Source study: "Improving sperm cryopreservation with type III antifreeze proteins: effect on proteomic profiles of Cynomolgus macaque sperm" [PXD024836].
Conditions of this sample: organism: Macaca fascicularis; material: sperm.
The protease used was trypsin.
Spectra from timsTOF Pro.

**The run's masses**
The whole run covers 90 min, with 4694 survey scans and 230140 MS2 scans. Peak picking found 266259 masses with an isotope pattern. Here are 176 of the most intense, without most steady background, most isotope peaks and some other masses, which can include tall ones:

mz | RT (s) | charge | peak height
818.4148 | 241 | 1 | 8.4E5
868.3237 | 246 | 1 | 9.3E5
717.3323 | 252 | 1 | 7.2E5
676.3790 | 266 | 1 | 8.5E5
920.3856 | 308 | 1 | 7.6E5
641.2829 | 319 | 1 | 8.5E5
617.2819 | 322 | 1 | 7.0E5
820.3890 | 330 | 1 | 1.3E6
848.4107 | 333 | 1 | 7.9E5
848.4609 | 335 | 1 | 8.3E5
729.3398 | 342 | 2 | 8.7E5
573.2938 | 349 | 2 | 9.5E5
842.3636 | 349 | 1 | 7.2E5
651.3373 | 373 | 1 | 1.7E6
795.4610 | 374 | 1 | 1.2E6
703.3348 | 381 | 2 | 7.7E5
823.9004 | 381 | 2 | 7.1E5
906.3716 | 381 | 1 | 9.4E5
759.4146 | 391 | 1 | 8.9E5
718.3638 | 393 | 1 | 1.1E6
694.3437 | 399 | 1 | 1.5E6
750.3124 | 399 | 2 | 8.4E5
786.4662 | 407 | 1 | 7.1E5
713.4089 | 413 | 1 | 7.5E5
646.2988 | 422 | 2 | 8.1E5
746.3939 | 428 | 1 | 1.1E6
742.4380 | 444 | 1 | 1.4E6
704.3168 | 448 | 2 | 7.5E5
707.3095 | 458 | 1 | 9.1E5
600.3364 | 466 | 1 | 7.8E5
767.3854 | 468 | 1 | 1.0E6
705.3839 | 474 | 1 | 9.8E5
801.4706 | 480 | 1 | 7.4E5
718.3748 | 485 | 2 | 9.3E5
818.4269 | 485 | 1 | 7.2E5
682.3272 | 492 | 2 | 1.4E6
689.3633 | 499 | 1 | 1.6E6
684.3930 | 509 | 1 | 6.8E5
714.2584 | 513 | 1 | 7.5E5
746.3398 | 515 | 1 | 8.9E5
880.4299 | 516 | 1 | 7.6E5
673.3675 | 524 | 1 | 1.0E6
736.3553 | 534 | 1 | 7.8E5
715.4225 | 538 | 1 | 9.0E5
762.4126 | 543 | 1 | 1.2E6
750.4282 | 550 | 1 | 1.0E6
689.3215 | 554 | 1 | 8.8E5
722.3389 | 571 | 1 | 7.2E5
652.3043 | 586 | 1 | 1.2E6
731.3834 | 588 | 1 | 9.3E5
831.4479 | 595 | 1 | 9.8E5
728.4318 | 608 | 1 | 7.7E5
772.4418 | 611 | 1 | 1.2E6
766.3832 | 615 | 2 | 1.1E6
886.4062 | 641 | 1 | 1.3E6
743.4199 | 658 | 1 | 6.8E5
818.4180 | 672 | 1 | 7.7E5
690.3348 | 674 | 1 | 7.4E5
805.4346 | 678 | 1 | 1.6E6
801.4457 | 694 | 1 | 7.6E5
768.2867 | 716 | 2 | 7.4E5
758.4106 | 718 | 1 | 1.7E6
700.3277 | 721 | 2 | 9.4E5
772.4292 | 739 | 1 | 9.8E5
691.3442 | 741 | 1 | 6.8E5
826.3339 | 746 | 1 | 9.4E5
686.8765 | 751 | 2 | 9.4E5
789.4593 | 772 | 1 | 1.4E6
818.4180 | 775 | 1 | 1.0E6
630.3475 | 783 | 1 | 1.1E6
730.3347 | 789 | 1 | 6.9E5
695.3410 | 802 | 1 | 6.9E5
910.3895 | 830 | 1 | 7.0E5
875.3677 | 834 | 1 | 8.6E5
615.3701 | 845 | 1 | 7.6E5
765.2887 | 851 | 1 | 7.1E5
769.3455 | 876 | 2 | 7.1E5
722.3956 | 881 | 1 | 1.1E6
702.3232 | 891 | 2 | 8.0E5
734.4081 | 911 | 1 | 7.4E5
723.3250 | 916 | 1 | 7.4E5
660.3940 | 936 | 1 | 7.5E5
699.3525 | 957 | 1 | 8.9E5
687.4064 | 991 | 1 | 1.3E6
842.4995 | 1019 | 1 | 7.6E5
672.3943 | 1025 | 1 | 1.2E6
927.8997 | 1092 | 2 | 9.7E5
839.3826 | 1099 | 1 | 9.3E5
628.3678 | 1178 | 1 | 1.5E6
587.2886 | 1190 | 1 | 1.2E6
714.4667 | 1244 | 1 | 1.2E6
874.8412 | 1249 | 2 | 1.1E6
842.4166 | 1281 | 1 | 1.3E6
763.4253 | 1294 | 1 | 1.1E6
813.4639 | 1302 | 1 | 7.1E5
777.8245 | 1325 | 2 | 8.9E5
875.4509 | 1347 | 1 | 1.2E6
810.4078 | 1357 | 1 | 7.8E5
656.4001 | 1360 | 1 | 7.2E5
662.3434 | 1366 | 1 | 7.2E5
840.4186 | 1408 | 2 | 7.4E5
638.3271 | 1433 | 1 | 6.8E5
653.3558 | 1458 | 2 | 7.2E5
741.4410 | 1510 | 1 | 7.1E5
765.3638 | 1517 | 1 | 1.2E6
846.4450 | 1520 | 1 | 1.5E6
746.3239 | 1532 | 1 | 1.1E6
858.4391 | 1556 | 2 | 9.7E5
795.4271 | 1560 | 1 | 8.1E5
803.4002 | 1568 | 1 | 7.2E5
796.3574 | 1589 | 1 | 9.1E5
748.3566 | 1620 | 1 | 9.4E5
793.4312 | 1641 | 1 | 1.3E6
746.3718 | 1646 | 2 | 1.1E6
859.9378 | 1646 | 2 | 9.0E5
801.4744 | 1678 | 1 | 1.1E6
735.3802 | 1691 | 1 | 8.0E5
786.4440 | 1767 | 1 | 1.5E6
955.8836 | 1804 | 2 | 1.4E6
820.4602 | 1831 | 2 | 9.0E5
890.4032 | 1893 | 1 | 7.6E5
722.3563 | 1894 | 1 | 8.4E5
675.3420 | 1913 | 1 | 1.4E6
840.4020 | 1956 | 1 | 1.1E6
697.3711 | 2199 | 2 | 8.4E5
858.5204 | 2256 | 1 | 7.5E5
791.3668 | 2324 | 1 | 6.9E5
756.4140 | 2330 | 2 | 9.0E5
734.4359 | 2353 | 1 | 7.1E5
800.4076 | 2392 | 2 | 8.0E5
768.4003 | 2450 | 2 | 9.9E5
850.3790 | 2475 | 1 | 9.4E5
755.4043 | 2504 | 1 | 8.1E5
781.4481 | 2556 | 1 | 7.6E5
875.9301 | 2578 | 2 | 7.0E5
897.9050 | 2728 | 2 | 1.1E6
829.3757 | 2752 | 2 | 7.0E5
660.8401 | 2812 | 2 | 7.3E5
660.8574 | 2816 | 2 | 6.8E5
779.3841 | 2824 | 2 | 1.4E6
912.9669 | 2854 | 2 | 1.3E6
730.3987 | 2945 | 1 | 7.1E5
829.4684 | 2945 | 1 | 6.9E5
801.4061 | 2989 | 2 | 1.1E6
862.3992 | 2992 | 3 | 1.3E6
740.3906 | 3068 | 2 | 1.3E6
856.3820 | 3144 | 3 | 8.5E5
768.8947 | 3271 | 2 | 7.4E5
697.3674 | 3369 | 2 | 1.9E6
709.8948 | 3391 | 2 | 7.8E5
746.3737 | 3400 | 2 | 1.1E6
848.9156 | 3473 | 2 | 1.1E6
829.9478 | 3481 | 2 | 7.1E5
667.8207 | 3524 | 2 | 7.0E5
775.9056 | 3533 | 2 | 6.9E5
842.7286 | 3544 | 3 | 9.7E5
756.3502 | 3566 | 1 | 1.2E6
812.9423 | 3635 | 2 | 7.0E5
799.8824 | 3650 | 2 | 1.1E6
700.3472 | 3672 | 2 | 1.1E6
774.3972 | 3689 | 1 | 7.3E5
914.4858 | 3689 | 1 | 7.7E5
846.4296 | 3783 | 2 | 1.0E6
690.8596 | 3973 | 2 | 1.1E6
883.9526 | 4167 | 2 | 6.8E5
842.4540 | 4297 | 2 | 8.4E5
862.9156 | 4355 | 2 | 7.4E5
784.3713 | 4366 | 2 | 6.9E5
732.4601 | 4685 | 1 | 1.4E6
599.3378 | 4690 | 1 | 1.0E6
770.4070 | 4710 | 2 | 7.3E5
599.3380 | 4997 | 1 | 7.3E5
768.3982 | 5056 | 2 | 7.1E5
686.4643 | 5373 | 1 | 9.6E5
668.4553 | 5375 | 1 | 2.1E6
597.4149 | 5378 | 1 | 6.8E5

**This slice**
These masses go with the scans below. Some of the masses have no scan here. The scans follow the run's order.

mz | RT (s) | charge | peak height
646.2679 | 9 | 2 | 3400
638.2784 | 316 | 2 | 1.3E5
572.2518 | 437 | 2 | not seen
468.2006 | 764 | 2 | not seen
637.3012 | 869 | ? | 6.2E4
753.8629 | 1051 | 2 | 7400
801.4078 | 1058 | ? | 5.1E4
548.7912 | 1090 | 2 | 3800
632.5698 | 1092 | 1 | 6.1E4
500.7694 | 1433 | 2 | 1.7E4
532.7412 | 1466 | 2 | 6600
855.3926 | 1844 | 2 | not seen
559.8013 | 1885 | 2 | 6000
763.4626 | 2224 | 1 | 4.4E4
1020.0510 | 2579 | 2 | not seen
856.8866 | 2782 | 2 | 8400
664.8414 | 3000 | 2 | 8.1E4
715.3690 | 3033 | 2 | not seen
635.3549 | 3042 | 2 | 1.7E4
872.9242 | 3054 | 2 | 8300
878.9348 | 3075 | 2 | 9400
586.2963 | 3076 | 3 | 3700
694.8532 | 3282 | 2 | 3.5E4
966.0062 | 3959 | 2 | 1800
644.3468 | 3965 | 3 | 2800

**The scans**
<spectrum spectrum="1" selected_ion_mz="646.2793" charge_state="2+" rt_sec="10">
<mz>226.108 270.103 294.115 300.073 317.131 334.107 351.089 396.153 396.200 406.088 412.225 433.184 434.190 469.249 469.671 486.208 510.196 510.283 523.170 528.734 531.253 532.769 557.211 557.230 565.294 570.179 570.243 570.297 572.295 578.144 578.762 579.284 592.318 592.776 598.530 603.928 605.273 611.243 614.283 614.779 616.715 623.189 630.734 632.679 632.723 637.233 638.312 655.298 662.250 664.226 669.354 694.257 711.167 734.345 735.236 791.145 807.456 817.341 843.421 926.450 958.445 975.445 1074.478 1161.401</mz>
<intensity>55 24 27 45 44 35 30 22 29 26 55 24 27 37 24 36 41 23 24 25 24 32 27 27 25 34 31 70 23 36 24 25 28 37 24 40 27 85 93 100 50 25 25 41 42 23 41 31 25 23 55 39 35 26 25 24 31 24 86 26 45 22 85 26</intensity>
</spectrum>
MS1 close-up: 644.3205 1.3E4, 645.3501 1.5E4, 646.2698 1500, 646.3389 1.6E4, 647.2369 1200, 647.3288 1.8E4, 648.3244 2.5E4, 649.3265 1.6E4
Match: AM(ox)DDSSVTGHQK (99%)
What each peak is:
y3	412.225
y4	469.249
y5	570.297
y6	669.354
y8	843.421
y9	958.445
b3	334.107
b6	623.189
y10-NH3 2+	528.734
b3-CH4SO	270.103

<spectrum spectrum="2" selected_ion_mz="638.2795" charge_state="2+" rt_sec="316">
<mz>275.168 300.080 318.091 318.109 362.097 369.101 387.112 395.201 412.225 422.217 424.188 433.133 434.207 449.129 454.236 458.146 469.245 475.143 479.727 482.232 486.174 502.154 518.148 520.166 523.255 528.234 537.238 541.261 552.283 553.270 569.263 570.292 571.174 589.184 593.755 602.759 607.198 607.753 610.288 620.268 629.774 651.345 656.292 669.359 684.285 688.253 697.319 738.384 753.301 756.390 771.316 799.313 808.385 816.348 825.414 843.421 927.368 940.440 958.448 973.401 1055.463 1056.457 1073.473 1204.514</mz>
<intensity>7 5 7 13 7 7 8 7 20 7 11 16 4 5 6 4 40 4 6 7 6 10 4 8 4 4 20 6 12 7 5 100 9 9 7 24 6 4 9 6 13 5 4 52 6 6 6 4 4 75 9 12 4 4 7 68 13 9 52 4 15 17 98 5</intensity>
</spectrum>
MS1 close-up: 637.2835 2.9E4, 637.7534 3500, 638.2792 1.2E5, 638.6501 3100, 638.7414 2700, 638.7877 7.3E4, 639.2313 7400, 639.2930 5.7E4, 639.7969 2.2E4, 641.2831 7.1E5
Relative to scan 1, this peptide measures about 16.00 Da lighter. The peaks in common include scan 1's y3, y4, y5, y6, y8 and y9. Shifted by that mass: that scan's b3 to 318.109, b6 to 607.198.
Match: AMDDSSVTGHQK (99%)
What each peak is:
y2	275.168
y3	412.225
y4	469.245
y5	570.292
y6	669.359
y7	756.390
y8	843.421
y8 2+	422.217
y9	958.448
y9 2+	479.727
y10	1073.473
y10 2+	537.238
y11	1204.514
y11 2+	602.759
b3	318.109
b4	433.133
b5	520.166
b6	607.198
y3-NH3	395.201
y5-H2O	552.283
y5-NH3	553.270
y6-H2O	651.345
y7-H2O	738.384
y8-H2O	825.414
y9-H2O	940.440
y10-H2O	1055.463
y10-H2O 2+	528.234
y11-H2O 2+	593.755
b5-H2O	502.154
b6-H2O	589.184
b7-H2O	688.253
DDS-H2O internal	300.080
DDS internal	318.091
MDD internal	362.097
TGHQ internal	424.188
MDDS internal	449.129
y10-H2O isotope	1056.457

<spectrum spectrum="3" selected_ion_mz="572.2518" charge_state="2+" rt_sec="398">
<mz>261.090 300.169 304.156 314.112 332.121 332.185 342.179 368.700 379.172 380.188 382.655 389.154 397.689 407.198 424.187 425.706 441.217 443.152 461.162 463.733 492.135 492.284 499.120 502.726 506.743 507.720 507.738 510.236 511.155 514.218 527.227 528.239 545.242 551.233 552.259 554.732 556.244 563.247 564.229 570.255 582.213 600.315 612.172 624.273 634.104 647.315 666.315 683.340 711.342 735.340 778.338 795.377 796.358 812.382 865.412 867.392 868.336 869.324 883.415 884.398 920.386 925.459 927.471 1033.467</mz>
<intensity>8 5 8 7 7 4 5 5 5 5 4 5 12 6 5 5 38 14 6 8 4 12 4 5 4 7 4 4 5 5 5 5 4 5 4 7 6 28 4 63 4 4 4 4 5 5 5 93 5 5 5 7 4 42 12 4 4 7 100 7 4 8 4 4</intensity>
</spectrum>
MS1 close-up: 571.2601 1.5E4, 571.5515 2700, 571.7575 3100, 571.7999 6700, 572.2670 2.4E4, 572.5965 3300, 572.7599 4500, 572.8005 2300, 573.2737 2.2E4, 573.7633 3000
Match: EMAELEHER (99%)
What each peak is:
y2	304.156
y3	441.217
y4	570.255
y5	683.340
y5 2+	342.179
y6	812.382
y7	883.415
y8 2+	507.738
b2	261.090
b3	332.121
b4	461.162
y3-NH3	424.187
y4-H2O	552.259
y5-NH3	666.315
y6-NH3	795.377
y6-H2O 2+	397.689
y7-H2O	865.412
b3-H2O	314.112
b4-H2O	443.152
b5-H2O	556.244
prec-H2O 2+	563.247
LEH internal	380.188

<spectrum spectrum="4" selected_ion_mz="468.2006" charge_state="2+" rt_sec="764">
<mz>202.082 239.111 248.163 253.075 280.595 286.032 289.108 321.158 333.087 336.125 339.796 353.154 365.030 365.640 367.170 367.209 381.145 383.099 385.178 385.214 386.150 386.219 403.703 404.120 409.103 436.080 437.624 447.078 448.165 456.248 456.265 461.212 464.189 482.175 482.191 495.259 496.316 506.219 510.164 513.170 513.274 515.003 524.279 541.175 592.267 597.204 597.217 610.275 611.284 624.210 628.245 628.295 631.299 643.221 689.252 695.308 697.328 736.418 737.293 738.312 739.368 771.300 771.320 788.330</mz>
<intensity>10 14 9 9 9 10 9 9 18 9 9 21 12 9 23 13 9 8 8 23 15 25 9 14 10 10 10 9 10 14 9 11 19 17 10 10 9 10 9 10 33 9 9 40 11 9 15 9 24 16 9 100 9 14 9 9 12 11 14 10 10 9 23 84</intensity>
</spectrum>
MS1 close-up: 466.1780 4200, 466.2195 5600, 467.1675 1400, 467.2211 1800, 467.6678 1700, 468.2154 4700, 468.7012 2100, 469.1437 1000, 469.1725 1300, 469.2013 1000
Match: FC(cam)DGAHTK (99%)
What each peak is:
y2	248.163
y3	385.214
y4	456.248
y5	513.274
y6	628.295
y7	788.330
y3-H2O	367.209
y5-H2O	495.259
y6-NH3	611.284
b7-H2O	771.300
b7-H2O 2+	386.150
GAHT internal	367.170
DGAH internal	381.145
C(cam)DGA internal	404.120

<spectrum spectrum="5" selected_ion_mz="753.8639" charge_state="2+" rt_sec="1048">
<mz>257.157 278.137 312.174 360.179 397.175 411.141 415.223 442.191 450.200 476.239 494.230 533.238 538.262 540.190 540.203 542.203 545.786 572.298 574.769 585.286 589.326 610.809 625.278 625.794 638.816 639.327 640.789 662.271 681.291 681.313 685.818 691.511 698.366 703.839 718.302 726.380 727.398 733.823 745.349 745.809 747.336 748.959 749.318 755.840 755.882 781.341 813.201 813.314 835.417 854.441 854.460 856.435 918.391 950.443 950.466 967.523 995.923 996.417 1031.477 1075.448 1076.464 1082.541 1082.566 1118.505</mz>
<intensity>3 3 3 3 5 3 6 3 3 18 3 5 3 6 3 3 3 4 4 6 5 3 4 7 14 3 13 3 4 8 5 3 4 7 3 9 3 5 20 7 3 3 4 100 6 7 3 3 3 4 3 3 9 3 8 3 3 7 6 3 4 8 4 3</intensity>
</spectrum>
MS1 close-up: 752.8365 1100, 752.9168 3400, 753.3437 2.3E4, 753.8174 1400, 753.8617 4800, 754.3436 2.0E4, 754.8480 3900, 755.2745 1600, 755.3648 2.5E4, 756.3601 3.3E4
Match: TEGHDLQHISNQK (99%)
What each peak is:
y4	476.239
y5	589.326
y6	726.380
y7	854.441
y8	967.523
y9	1082.566
y11 2+	638.816
b5	540.203
b7	781.341
b8	918.391
b9	1031.477
b10	1118.505
y2-H2O	257.157
y5-NH3	572.298
prec-NH3 2+	745.349
HDLQ internal	494.230

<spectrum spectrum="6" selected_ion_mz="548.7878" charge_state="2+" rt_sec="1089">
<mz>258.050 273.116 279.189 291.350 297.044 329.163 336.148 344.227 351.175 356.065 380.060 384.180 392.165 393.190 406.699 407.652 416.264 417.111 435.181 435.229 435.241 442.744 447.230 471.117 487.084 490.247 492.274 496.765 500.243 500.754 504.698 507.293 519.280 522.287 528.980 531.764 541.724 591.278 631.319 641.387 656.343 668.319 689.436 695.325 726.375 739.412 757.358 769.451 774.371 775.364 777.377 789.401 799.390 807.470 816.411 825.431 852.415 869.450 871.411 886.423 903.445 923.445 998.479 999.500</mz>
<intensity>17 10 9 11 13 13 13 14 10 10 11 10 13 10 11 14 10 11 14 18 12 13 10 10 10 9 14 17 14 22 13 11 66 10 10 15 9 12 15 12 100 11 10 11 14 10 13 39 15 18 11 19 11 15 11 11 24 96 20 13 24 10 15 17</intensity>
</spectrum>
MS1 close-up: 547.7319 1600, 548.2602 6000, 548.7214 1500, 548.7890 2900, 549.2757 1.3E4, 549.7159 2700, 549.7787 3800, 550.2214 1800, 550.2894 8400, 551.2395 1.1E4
Match: NLGGVHTTAAR (30%)
What each peak is:
y5	519.280
y6	656.343
y9	869.450
y9 2+	435.229
y9-NH3	852.415
GGVH internal	351.175

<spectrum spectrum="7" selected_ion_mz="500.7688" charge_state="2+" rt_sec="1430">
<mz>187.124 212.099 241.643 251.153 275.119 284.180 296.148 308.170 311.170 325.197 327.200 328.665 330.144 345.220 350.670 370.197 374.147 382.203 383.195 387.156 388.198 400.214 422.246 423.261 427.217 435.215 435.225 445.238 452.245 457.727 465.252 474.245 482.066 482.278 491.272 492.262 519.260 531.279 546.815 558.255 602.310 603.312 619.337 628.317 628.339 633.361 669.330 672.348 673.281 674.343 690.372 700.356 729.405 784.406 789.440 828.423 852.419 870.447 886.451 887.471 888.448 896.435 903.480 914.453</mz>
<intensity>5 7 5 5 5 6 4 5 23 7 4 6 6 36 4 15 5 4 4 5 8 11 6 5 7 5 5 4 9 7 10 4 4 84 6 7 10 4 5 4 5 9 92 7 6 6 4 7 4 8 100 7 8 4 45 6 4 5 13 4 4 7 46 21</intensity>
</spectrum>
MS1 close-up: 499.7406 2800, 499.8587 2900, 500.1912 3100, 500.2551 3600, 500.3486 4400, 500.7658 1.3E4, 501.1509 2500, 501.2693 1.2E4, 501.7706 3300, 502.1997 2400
Match: PNVAHHLGR (99%)
What each peak is:
y3	345.220
y4	482.278
y4 2+	241.643
y5	619.337
y6	690.372
y7	789.440
y8	903.480
y8 2+	452.245
b2	212.099
b3	311.170
b4	382.203
b5	519.260
b6 2+	328.665
y4-NH3	465.252
y5-NH3	602.310
y8-NH3	886.451
prec-NH3 2+	492.262
VAH internal	308.170

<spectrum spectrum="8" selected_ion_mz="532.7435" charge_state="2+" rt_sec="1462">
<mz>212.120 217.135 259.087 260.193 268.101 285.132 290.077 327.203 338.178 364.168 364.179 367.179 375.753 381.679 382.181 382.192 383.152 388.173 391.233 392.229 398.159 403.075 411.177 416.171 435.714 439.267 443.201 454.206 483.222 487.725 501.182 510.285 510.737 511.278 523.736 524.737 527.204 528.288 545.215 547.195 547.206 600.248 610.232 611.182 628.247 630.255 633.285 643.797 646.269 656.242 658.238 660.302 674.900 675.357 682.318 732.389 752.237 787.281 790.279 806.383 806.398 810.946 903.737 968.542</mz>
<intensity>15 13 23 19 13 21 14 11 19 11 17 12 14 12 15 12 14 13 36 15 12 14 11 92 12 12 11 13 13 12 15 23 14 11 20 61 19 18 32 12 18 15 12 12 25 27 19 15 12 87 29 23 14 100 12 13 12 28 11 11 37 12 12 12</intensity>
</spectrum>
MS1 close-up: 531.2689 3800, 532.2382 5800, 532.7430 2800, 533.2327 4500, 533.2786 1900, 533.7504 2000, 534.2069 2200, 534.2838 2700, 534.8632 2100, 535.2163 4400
Match: EEMFHMLK (99%)
What each peak is:
y2	260.193
y3	391.233
y4	528.288
y5	675.357
y5 2+	338.178
y6	806.398
b2	259.087
b5-H2O	656.242
b6-H2O	787.281
prec-H2O 2+	523.736
MFH internal	416.171
MFHM internal	547.206

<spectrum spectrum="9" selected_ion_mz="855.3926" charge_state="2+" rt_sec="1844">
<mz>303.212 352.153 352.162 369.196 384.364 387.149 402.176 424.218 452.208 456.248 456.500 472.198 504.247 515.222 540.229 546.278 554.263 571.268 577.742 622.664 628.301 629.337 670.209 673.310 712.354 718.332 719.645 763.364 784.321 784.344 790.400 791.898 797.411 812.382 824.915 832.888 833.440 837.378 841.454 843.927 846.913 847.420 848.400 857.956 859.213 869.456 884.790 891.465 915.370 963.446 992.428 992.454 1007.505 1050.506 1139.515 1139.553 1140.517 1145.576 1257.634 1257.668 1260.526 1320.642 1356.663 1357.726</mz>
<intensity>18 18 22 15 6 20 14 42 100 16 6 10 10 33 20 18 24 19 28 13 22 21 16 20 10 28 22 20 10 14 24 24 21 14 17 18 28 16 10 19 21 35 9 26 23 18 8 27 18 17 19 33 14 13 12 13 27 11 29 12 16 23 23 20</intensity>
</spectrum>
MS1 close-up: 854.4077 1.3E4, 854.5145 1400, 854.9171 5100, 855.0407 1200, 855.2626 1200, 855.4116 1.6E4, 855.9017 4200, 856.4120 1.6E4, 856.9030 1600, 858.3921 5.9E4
Match: SPATDVFGSTEEGEKR (85%)
What each peak is:
y2	303.212
y7	848.400
y9	992.454
y10	1139.515
y14 2+	763.364
b5	472.198
b6	571.268
b7	718.332
b10	963.446
b13-H2O	1260.526

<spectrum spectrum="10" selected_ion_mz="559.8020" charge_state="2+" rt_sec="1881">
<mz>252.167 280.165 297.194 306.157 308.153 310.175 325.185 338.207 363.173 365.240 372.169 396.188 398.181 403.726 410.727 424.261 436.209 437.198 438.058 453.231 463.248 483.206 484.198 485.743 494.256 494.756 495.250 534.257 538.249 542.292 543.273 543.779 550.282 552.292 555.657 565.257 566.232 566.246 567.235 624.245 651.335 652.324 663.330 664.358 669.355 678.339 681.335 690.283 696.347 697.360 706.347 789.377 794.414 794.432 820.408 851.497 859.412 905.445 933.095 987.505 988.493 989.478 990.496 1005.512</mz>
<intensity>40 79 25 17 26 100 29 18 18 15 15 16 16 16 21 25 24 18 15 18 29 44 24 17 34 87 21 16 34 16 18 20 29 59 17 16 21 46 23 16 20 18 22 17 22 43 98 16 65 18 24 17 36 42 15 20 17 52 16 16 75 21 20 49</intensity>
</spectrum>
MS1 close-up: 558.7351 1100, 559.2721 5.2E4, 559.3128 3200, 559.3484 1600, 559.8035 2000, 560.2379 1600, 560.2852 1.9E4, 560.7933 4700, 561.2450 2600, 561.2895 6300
Match: IQT(-h2o)IEELYK (85%)
What each peak is:
y2	310.175
y4	552.292
y5	681.335
y6	794.432
y8	1005.512
b3	325.185
b6	696.347
y5-H2O	663.330
y8-H2O	987.505
y8-NH3	988.493
y8-H2O 2+	494.256
y8-NH3 2+	494.756
b3-NH3	308.153
b5-NH3	550.282
b6-H2O	678.339
a3	297.194
IEE internal	372.169

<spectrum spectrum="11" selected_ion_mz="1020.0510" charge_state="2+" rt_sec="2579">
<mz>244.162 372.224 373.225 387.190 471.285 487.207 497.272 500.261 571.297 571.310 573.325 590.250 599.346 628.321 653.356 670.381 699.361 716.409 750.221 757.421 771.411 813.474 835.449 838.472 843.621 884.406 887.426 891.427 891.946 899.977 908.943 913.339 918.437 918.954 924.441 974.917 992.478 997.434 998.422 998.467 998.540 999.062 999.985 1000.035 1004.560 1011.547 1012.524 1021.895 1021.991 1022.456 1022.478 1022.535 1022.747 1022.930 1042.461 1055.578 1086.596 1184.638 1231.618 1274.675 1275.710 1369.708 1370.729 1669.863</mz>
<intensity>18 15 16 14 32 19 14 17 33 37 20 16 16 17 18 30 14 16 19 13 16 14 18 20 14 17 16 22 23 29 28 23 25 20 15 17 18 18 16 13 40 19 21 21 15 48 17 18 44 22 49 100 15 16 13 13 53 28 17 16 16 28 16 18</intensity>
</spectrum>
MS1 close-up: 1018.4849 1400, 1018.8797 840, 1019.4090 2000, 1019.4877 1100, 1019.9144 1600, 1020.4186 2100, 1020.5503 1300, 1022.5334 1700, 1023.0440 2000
Match: LQSK(carb)AVSVQEDLVQVQPK (30%); else (carb)-LQSKAVSVQEDLVQVQPK (5%)
Too few site-determining ions to place the modification firmly.
What each peak is for the first candidate:
y2	244.162
y3	372.224
y4	471.285
y5	599.346
y9	1055.578
y12	1369.708
b5	571.310
b6	670.381
b7	757.421
b6-NH3	653.356
b8-H2O	838.472
prec-NH3 2+	1011.547

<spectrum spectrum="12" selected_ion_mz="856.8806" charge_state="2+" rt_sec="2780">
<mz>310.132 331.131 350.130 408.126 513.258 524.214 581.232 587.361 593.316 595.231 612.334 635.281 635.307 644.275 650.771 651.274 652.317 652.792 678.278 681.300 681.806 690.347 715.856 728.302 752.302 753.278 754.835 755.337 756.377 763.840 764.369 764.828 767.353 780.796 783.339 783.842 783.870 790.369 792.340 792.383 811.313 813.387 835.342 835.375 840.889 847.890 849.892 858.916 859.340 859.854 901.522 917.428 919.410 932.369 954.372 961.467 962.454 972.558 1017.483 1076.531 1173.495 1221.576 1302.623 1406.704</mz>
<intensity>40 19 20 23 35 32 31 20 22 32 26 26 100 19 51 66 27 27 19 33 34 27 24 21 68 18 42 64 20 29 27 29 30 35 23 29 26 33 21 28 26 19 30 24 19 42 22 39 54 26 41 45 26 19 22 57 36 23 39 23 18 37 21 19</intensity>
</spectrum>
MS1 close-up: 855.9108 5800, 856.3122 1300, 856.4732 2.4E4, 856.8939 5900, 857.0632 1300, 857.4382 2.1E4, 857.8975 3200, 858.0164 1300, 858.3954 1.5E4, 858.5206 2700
Match: FGFGDGGGGPTQTMLDR (99%)
What each peak is:
y5	635.307
y8	961.467
y13 2+	652.792
y14 2+	681.300
y15 2+	754.835
y16 2+	783.339
b5	524.214
b6	581.232
b9	752.302
y13-NH3 2+	644.275
b11-H2O	932.369
prec-H2O 2+	847.890
y14 2+ isotope	681.806
y15 2+ isotope	755.337
y16 2+ isotope	783.842

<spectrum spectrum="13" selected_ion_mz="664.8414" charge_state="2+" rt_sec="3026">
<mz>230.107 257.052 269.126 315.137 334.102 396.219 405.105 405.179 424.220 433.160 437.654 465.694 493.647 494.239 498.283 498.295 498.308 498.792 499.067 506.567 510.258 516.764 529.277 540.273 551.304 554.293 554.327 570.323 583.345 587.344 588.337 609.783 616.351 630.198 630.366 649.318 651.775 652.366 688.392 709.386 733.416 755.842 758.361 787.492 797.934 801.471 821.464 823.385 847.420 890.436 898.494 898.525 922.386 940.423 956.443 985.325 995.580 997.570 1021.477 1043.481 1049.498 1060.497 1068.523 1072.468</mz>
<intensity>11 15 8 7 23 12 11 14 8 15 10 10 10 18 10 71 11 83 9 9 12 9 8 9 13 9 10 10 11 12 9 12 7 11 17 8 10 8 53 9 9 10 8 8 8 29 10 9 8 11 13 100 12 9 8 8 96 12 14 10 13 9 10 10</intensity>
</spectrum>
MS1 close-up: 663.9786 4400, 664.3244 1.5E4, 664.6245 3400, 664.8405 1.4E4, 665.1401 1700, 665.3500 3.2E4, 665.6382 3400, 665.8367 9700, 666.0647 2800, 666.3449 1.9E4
Match: SDMPPLTLEGIR (90%)
What each peak is:
y5	587.344
y6	688.392
y7	801.471
y8	898.525
y9	995.580
y9 2+	498.295
b3	334.102
y5-NH3	570.323
y9 2+ isotope	498.792

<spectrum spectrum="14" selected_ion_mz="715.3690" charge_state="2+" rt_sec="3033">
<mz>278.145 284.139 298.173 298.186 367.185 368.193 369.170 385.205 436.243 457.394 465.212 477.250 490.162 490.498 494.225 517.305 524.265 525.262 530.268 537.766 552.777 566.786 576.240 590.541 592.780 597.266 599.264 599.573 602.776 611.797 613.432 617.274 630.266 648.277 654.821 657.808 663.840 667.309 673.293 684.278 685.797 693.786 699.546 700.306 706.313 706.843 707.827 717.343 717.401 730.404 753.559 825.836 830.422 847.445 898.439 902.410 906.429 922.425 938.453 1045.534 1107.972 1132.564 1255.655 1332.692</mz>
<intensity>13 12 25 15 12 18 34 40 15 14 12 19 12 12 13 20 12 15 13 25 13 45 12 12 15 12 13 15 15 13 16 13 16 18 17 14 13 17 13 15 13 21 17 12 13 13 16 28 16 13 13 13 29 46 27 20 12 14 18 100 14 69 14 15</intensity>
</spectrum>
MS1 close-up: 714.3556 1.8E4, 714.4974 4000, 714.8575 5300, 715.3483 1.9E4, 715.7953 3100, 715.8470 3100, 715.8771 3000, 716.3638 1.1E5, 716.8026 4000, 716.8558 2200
Match: PSLSPTMQAGTIAR (80%)
What each peak is:
y5	517.305
y8	847.445
y10	1045.534
y11	1132.564
y11 2+	566.786
y13	1332.692
b3	298.173
b4	385.205
y8-NH3	830.422

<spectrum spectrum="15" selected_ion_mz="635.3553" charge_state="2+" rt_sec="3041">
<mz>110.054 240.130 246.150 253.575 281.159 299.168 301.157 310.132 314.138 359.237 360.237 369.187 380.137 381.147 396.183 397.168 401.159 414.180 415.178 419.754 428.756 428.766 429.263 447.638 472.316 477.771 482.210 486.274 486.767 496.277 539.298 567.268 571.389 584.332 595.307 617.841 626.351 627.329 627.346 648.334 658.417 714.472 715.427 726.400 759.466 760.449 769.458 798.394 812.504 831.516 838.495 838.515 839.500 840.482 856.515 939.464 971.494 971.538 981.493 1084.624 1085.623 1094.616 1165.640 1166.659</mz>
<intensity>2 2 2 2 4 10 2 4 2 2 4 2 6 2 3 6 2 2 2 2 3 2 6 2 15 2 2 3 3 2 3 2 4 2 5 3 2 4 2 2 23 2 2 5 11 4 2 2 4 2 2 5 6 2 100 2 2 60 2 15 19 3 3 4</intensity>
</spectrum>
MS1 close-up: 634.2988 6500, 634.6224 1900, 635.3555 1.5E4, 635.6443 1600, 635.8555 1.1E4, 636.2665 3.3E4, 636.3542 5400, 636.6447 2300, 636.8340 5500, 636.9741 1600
Match: NALDPTSVLLAR (99%)
What each peak is:
y2	246.150
y3	359.237
y4	472.316
y5	571.389
y6	658.417
y7	759.466
y8	856.515
y8 2+	428.766
y9	971.538
y9 2+	486.274
y10	1084.624
b3	299.168
b8	798.394
y8-H2O	838.515
y8-NH3	839.500
y8-H2O 2+	419.754
b3-H2O	281.159
b4-H2O	396.183
b4-NH3	397.168
prec-H2O 2+	626.351
DPTS internal	401.159
y10 isotope	1085.623

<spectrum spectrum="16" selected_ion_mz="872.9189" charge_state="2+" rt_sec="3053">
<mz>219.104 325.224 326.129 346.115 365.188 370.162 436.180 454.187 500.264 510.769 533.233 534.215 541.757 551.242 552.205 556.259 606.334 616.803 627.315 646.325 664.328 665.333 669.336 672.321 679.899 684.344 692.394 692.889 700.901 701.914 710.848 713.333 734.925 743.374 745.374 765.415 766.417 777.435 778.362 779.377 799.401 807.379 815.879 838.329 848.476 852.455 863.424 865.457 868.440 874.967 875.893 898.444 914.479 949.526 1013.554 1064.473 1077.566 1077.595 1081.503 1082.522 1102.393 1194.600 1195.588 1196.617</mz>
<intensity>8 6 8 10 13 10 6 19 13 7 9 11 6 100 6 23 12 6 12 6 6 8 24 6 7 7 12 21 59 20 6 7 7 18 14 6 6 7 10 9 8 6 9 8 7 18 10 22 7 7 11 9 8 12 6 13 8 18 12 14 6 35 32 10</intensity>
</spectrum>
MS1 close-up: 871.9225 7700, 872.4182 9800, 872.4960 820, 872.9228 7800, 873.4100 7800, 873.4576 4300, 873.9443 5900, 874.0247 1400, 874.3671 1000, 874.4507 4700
Match: QHVVYGPWNLPQSGY (99%)
What each peak is:
y3	326.129
y4	454.187
y5	551.242
y6	664.328
y7	778.362
b3	365.188
b5	627.315
b6	684.344
b9	1081.503
b10	1194.600
b11 2+	646.325
y4-H2O	436.180
y5-H2O	533.233
y5-NH3	534.215
b9-NH3	1064.473

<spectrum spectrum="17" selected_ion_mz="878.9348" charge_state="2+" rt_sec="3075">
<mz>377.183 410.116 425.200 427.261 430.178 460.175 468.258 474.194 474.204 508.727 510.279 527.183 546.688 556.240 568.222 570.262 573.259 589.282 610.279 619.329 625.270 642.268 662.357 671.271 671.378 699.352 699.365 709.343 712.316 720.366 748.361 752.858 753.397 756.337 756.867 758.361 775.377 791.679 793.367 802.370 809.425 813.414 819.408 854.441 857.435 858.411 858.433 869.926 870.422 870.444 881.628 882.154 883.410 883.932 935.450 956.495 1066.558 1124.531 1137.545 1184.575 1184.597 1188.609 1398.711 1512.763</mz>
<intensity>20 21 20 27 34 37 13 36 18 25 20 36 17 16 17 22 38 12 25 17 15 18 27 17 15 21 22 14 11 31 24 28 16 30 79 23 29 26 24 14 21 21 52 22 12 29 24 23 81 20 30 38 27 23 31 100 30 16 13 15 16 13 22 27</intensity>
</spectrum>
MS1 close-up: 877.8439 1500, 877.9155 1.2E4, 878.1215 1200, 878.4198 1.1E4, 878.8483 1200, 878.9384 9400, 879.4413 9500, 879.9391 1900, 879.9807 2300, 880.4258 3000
Match: MLDNVDLVHTLEETK (99%)
What each peak is:
y5	619.329
y6	720.366
y7	857.435
y8	956.495
y10	1184.597
y12 2+	699.365
y13	1512.763
y13 2+	756.867
y14 2+	813.414
b4	474.204
b5	573.259
y13-NH3 2+	748.361
b5-NH3	556.240
b6-NH3	671.271
b8-NH3	883.410
prec-H2O 2+	869.926
prec-NH3 2+	870.422

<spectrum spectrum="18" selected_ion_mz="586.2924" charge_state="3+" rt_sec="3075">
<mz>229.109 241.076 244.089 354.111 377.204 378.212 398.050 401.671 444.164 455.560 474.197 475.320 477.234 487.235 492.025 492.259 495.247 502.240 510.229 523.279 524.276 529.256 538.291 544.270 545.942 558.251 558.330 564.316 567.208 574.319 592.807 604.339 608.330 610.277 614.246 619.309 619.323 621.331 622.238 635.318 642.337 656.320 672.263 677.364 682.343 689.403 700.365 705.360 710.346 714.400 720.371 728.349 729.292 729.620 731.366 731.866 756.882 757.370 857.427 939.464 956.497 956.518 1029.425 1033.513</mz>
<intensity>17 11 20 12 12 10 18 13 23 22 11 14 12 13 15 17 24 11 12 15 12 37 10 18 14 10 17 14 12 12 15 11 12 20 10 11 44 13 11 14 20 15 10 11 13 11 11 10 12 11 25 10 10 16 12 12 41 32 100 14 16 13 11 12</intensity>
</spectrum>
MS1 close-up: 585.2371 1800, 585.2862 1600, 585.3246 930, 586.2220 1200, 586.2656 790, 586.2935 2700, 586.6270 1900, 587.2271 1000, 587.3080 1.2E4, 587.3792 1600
Same neutral mass as scan 17, in a different charge state and at about the same time. Shared peaks include scan 17's b4, y5, y6, y7 and y8.
Match: MLDNVDLVHTLEETK (99%)
What each peak is:
y5	619.323
y6	720.371
y7	857.427
y8	956.497
y10 2+	592.807
y11 2+	642.337
b4	474.197
y8-NH3	939.464

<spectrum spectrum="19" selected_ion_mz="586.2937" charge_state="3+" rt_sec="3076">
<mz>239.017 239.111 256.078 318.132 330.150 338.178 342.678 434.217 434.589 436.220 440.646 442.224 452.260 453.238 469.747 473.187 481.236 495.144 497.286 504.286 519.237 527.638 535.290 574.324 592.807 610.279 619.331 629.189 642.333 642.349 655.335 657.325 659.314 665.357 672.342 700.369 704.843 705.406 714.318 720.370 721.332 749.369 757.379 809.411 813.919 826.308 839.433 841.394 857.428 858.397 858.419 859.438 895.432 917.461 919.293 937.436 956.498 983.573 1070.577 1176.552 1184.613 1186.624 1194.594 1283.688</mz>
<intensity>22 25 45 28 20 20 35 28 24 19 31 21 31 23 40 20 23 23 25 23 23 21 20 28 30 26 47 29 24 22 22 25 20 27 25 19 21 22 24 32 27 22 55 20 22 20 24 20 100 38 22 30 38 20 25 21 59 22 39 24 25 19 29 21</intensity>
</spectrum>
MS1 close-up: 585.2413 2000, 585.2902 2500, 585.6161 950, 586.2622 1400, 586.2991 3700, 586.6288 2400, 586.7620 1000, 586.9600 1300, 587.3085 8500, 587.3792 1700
The same precursor as scan 18 and at about the same time. The peaks in common include that scan's y5, y6, y7, y8, y10 2+ and y11 2+.
Match: MLDNVDLVHTLEETK (99%)
What each peak is:
y5	619.331
y6	720.370
y7	857.428
y8	956.498
y9 2+	535.290
y10	1184.613
y10 2+	592.807
y11	1283.688
y11 2+	642.349
y7-H2O	839.433
y8-H2O 2+	469.747
VHT internal	338.178
LDNV internal	442.224
HTLE internal	481.236

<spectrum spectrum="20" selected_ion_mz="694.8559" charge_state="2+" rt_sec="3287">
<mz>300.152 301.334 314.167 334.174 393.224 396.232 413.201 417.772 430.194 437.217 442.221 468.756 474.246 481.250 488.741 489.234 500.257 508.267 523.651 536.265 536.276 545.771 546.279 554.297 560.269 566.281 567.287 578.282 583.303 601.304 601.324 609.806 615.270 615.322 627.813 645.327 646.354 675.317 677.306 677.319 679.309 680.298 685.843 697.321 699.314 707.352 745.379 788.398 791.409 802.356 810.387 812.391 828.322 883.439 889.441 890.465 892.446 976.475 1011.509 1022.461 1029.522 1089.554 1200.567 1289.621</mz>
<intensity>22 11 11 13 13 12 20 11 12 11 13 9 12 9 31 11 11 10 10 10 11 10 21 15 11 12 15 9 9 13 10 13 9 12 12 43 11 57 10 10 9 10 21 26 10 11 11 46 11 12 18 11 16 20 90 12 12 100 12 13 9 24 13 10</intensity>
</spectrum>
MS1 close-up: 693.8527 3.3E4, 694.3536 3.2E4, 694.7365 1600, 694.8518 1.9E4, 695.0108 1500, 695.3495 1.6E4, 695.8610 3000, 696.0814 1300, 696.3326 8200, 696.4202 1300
Match: VAELSTIEFSHR (99%)
What each peak is:
y4	546.279
y5	675.317
y6	788.398
y7	889.441
y8	976.475
y8 2+	488.741
y9	1089.554
y10 2+	609.806
y11	1289.621
y11 2+	645.327
b3	300.152
b5	500.257
b6	601.324
y9-H2O 2+	536.276
y10-H2O	1200.567
y10-NH3 2+	601.304
b6-H2O	583.303
prec-H2O 2+	685.843
AEL internal	314.167

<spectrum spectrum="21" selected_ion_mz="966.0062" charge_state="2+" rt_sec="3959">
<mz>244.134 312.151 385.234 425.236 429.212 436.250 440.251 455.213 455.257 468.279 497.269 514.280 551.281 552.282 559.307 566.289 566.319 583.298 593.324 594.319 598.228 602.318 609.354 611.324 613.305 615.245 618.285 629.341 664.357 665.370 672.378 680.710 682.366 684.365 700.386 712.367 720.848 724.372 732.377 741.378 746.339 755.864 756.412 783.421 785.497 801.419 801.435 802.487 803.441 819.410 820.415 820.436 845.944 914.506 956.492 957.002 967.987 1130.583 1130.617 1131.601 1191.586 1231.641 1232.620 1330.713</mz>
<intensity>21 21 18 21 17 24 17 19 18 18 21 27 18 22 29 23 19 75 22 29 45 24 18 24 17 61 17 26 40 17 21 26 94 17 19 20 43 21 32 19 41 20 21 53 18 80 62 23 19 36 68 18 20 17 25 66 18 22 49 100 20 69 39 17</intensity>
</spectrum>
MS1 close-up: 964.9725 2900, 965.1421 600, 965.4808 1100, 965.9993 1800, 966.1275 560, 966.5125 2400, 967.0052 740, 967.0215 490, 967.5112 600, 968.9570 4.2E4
Match: ELSLASVTPTLSQLTDQK (90%)
What each peak is:
y6	732.377
y7	819.410
y10	1130.617
y11	1231.641
y12	1330.713
b5	514.280
b7	700.386
b8	801.435
y7-H2O	801.419
y8-H2O	914.506
b3-H2O	312.151
b4-H2O	425.236
b6-H2O	583.298
b7-H2O	682.366
b8-H2O	783.421
prec-H2O 2+	957.002

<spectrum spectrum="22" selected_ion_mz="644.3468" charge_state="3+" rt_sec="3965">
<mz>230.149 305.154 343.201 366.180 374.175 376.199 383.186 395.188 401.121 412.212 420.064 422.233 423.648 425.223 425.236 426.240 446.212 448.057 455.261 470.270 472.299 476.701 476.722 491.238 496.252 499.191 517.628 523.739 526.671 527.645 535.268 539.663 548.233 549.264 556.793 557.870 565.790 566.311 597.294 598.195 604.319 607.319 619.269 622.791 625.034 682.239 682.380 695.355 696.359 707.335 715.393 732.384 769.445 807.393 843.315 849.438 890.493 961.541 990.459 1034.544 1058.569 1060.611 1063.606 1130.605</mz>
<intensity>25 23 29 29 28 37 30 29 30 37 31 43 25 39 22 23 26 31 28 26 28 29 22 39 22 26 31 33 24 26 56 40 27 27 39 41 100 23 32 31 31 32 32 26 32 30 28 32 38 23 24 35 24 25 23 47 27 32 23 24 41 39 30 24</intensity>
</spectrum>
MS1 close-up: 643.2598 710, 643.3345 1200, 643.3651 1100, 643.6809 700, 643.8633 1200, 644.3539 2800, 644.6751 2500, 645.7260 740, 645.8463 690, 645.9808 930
Match: ELSLASVTPTLSQLTDQK (60%)
What each peak is:
y4	491.238
y5	604.319
y6	732.384
y10	1130.605
y10-H2O 2+	556.793
y11-H2O 2+	607.319
b4-H2O	425.236
b7-H2O	682.380

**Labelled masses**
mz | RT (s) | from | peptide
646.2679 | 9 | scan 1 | AM(ox)DDSSVTGHQK
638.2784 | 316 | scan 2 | AMDDSSVTGHQK
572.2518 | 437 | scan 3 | EMAELEHER
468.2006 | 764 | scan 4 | FC(cam)DGAHTK
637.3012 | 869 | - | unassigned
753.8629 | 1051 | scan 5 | TEGHDLQHISNQK
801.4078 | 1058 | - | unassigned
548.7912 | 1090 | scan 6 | NLGGVHTTAAR (only a guess)
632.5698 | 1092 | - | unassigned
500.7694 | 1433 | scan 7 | PNVAHHLGR
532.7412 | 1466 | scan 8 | EEMFHMLK
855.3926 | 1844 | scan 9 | SPATDVFGSTEEGEKR
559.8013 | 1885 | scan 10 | IQT(-h2o)IEELYK
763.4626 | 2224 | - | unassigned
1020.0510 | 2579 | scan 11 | LQSK(carb)AVSVQEDLVQVQPK (only a guess)
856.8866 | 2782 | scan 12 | FGFGDGGGGPTQTMLDR
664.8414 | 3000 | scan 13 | SDMPPLTLEGIR
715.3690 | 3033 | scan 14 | PSLSPTMQAGTIAR (uncertain)
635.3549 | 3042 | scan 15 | NALDPTSVLLAR
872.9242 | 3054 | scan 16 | QHVVYGPWNLPQSGY
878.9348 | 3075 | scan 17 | MLDNVDLVHTLEETK
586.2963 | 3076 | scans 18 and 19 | MLDNVDLVHTLEETK
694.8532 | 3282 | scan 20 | VAELSTIEFSHR
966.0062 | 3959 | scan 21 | ELSLASVTPTLSQLTDQK
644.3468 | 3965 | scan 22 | ELSLASVTPTLSQLTDQK (uncertain)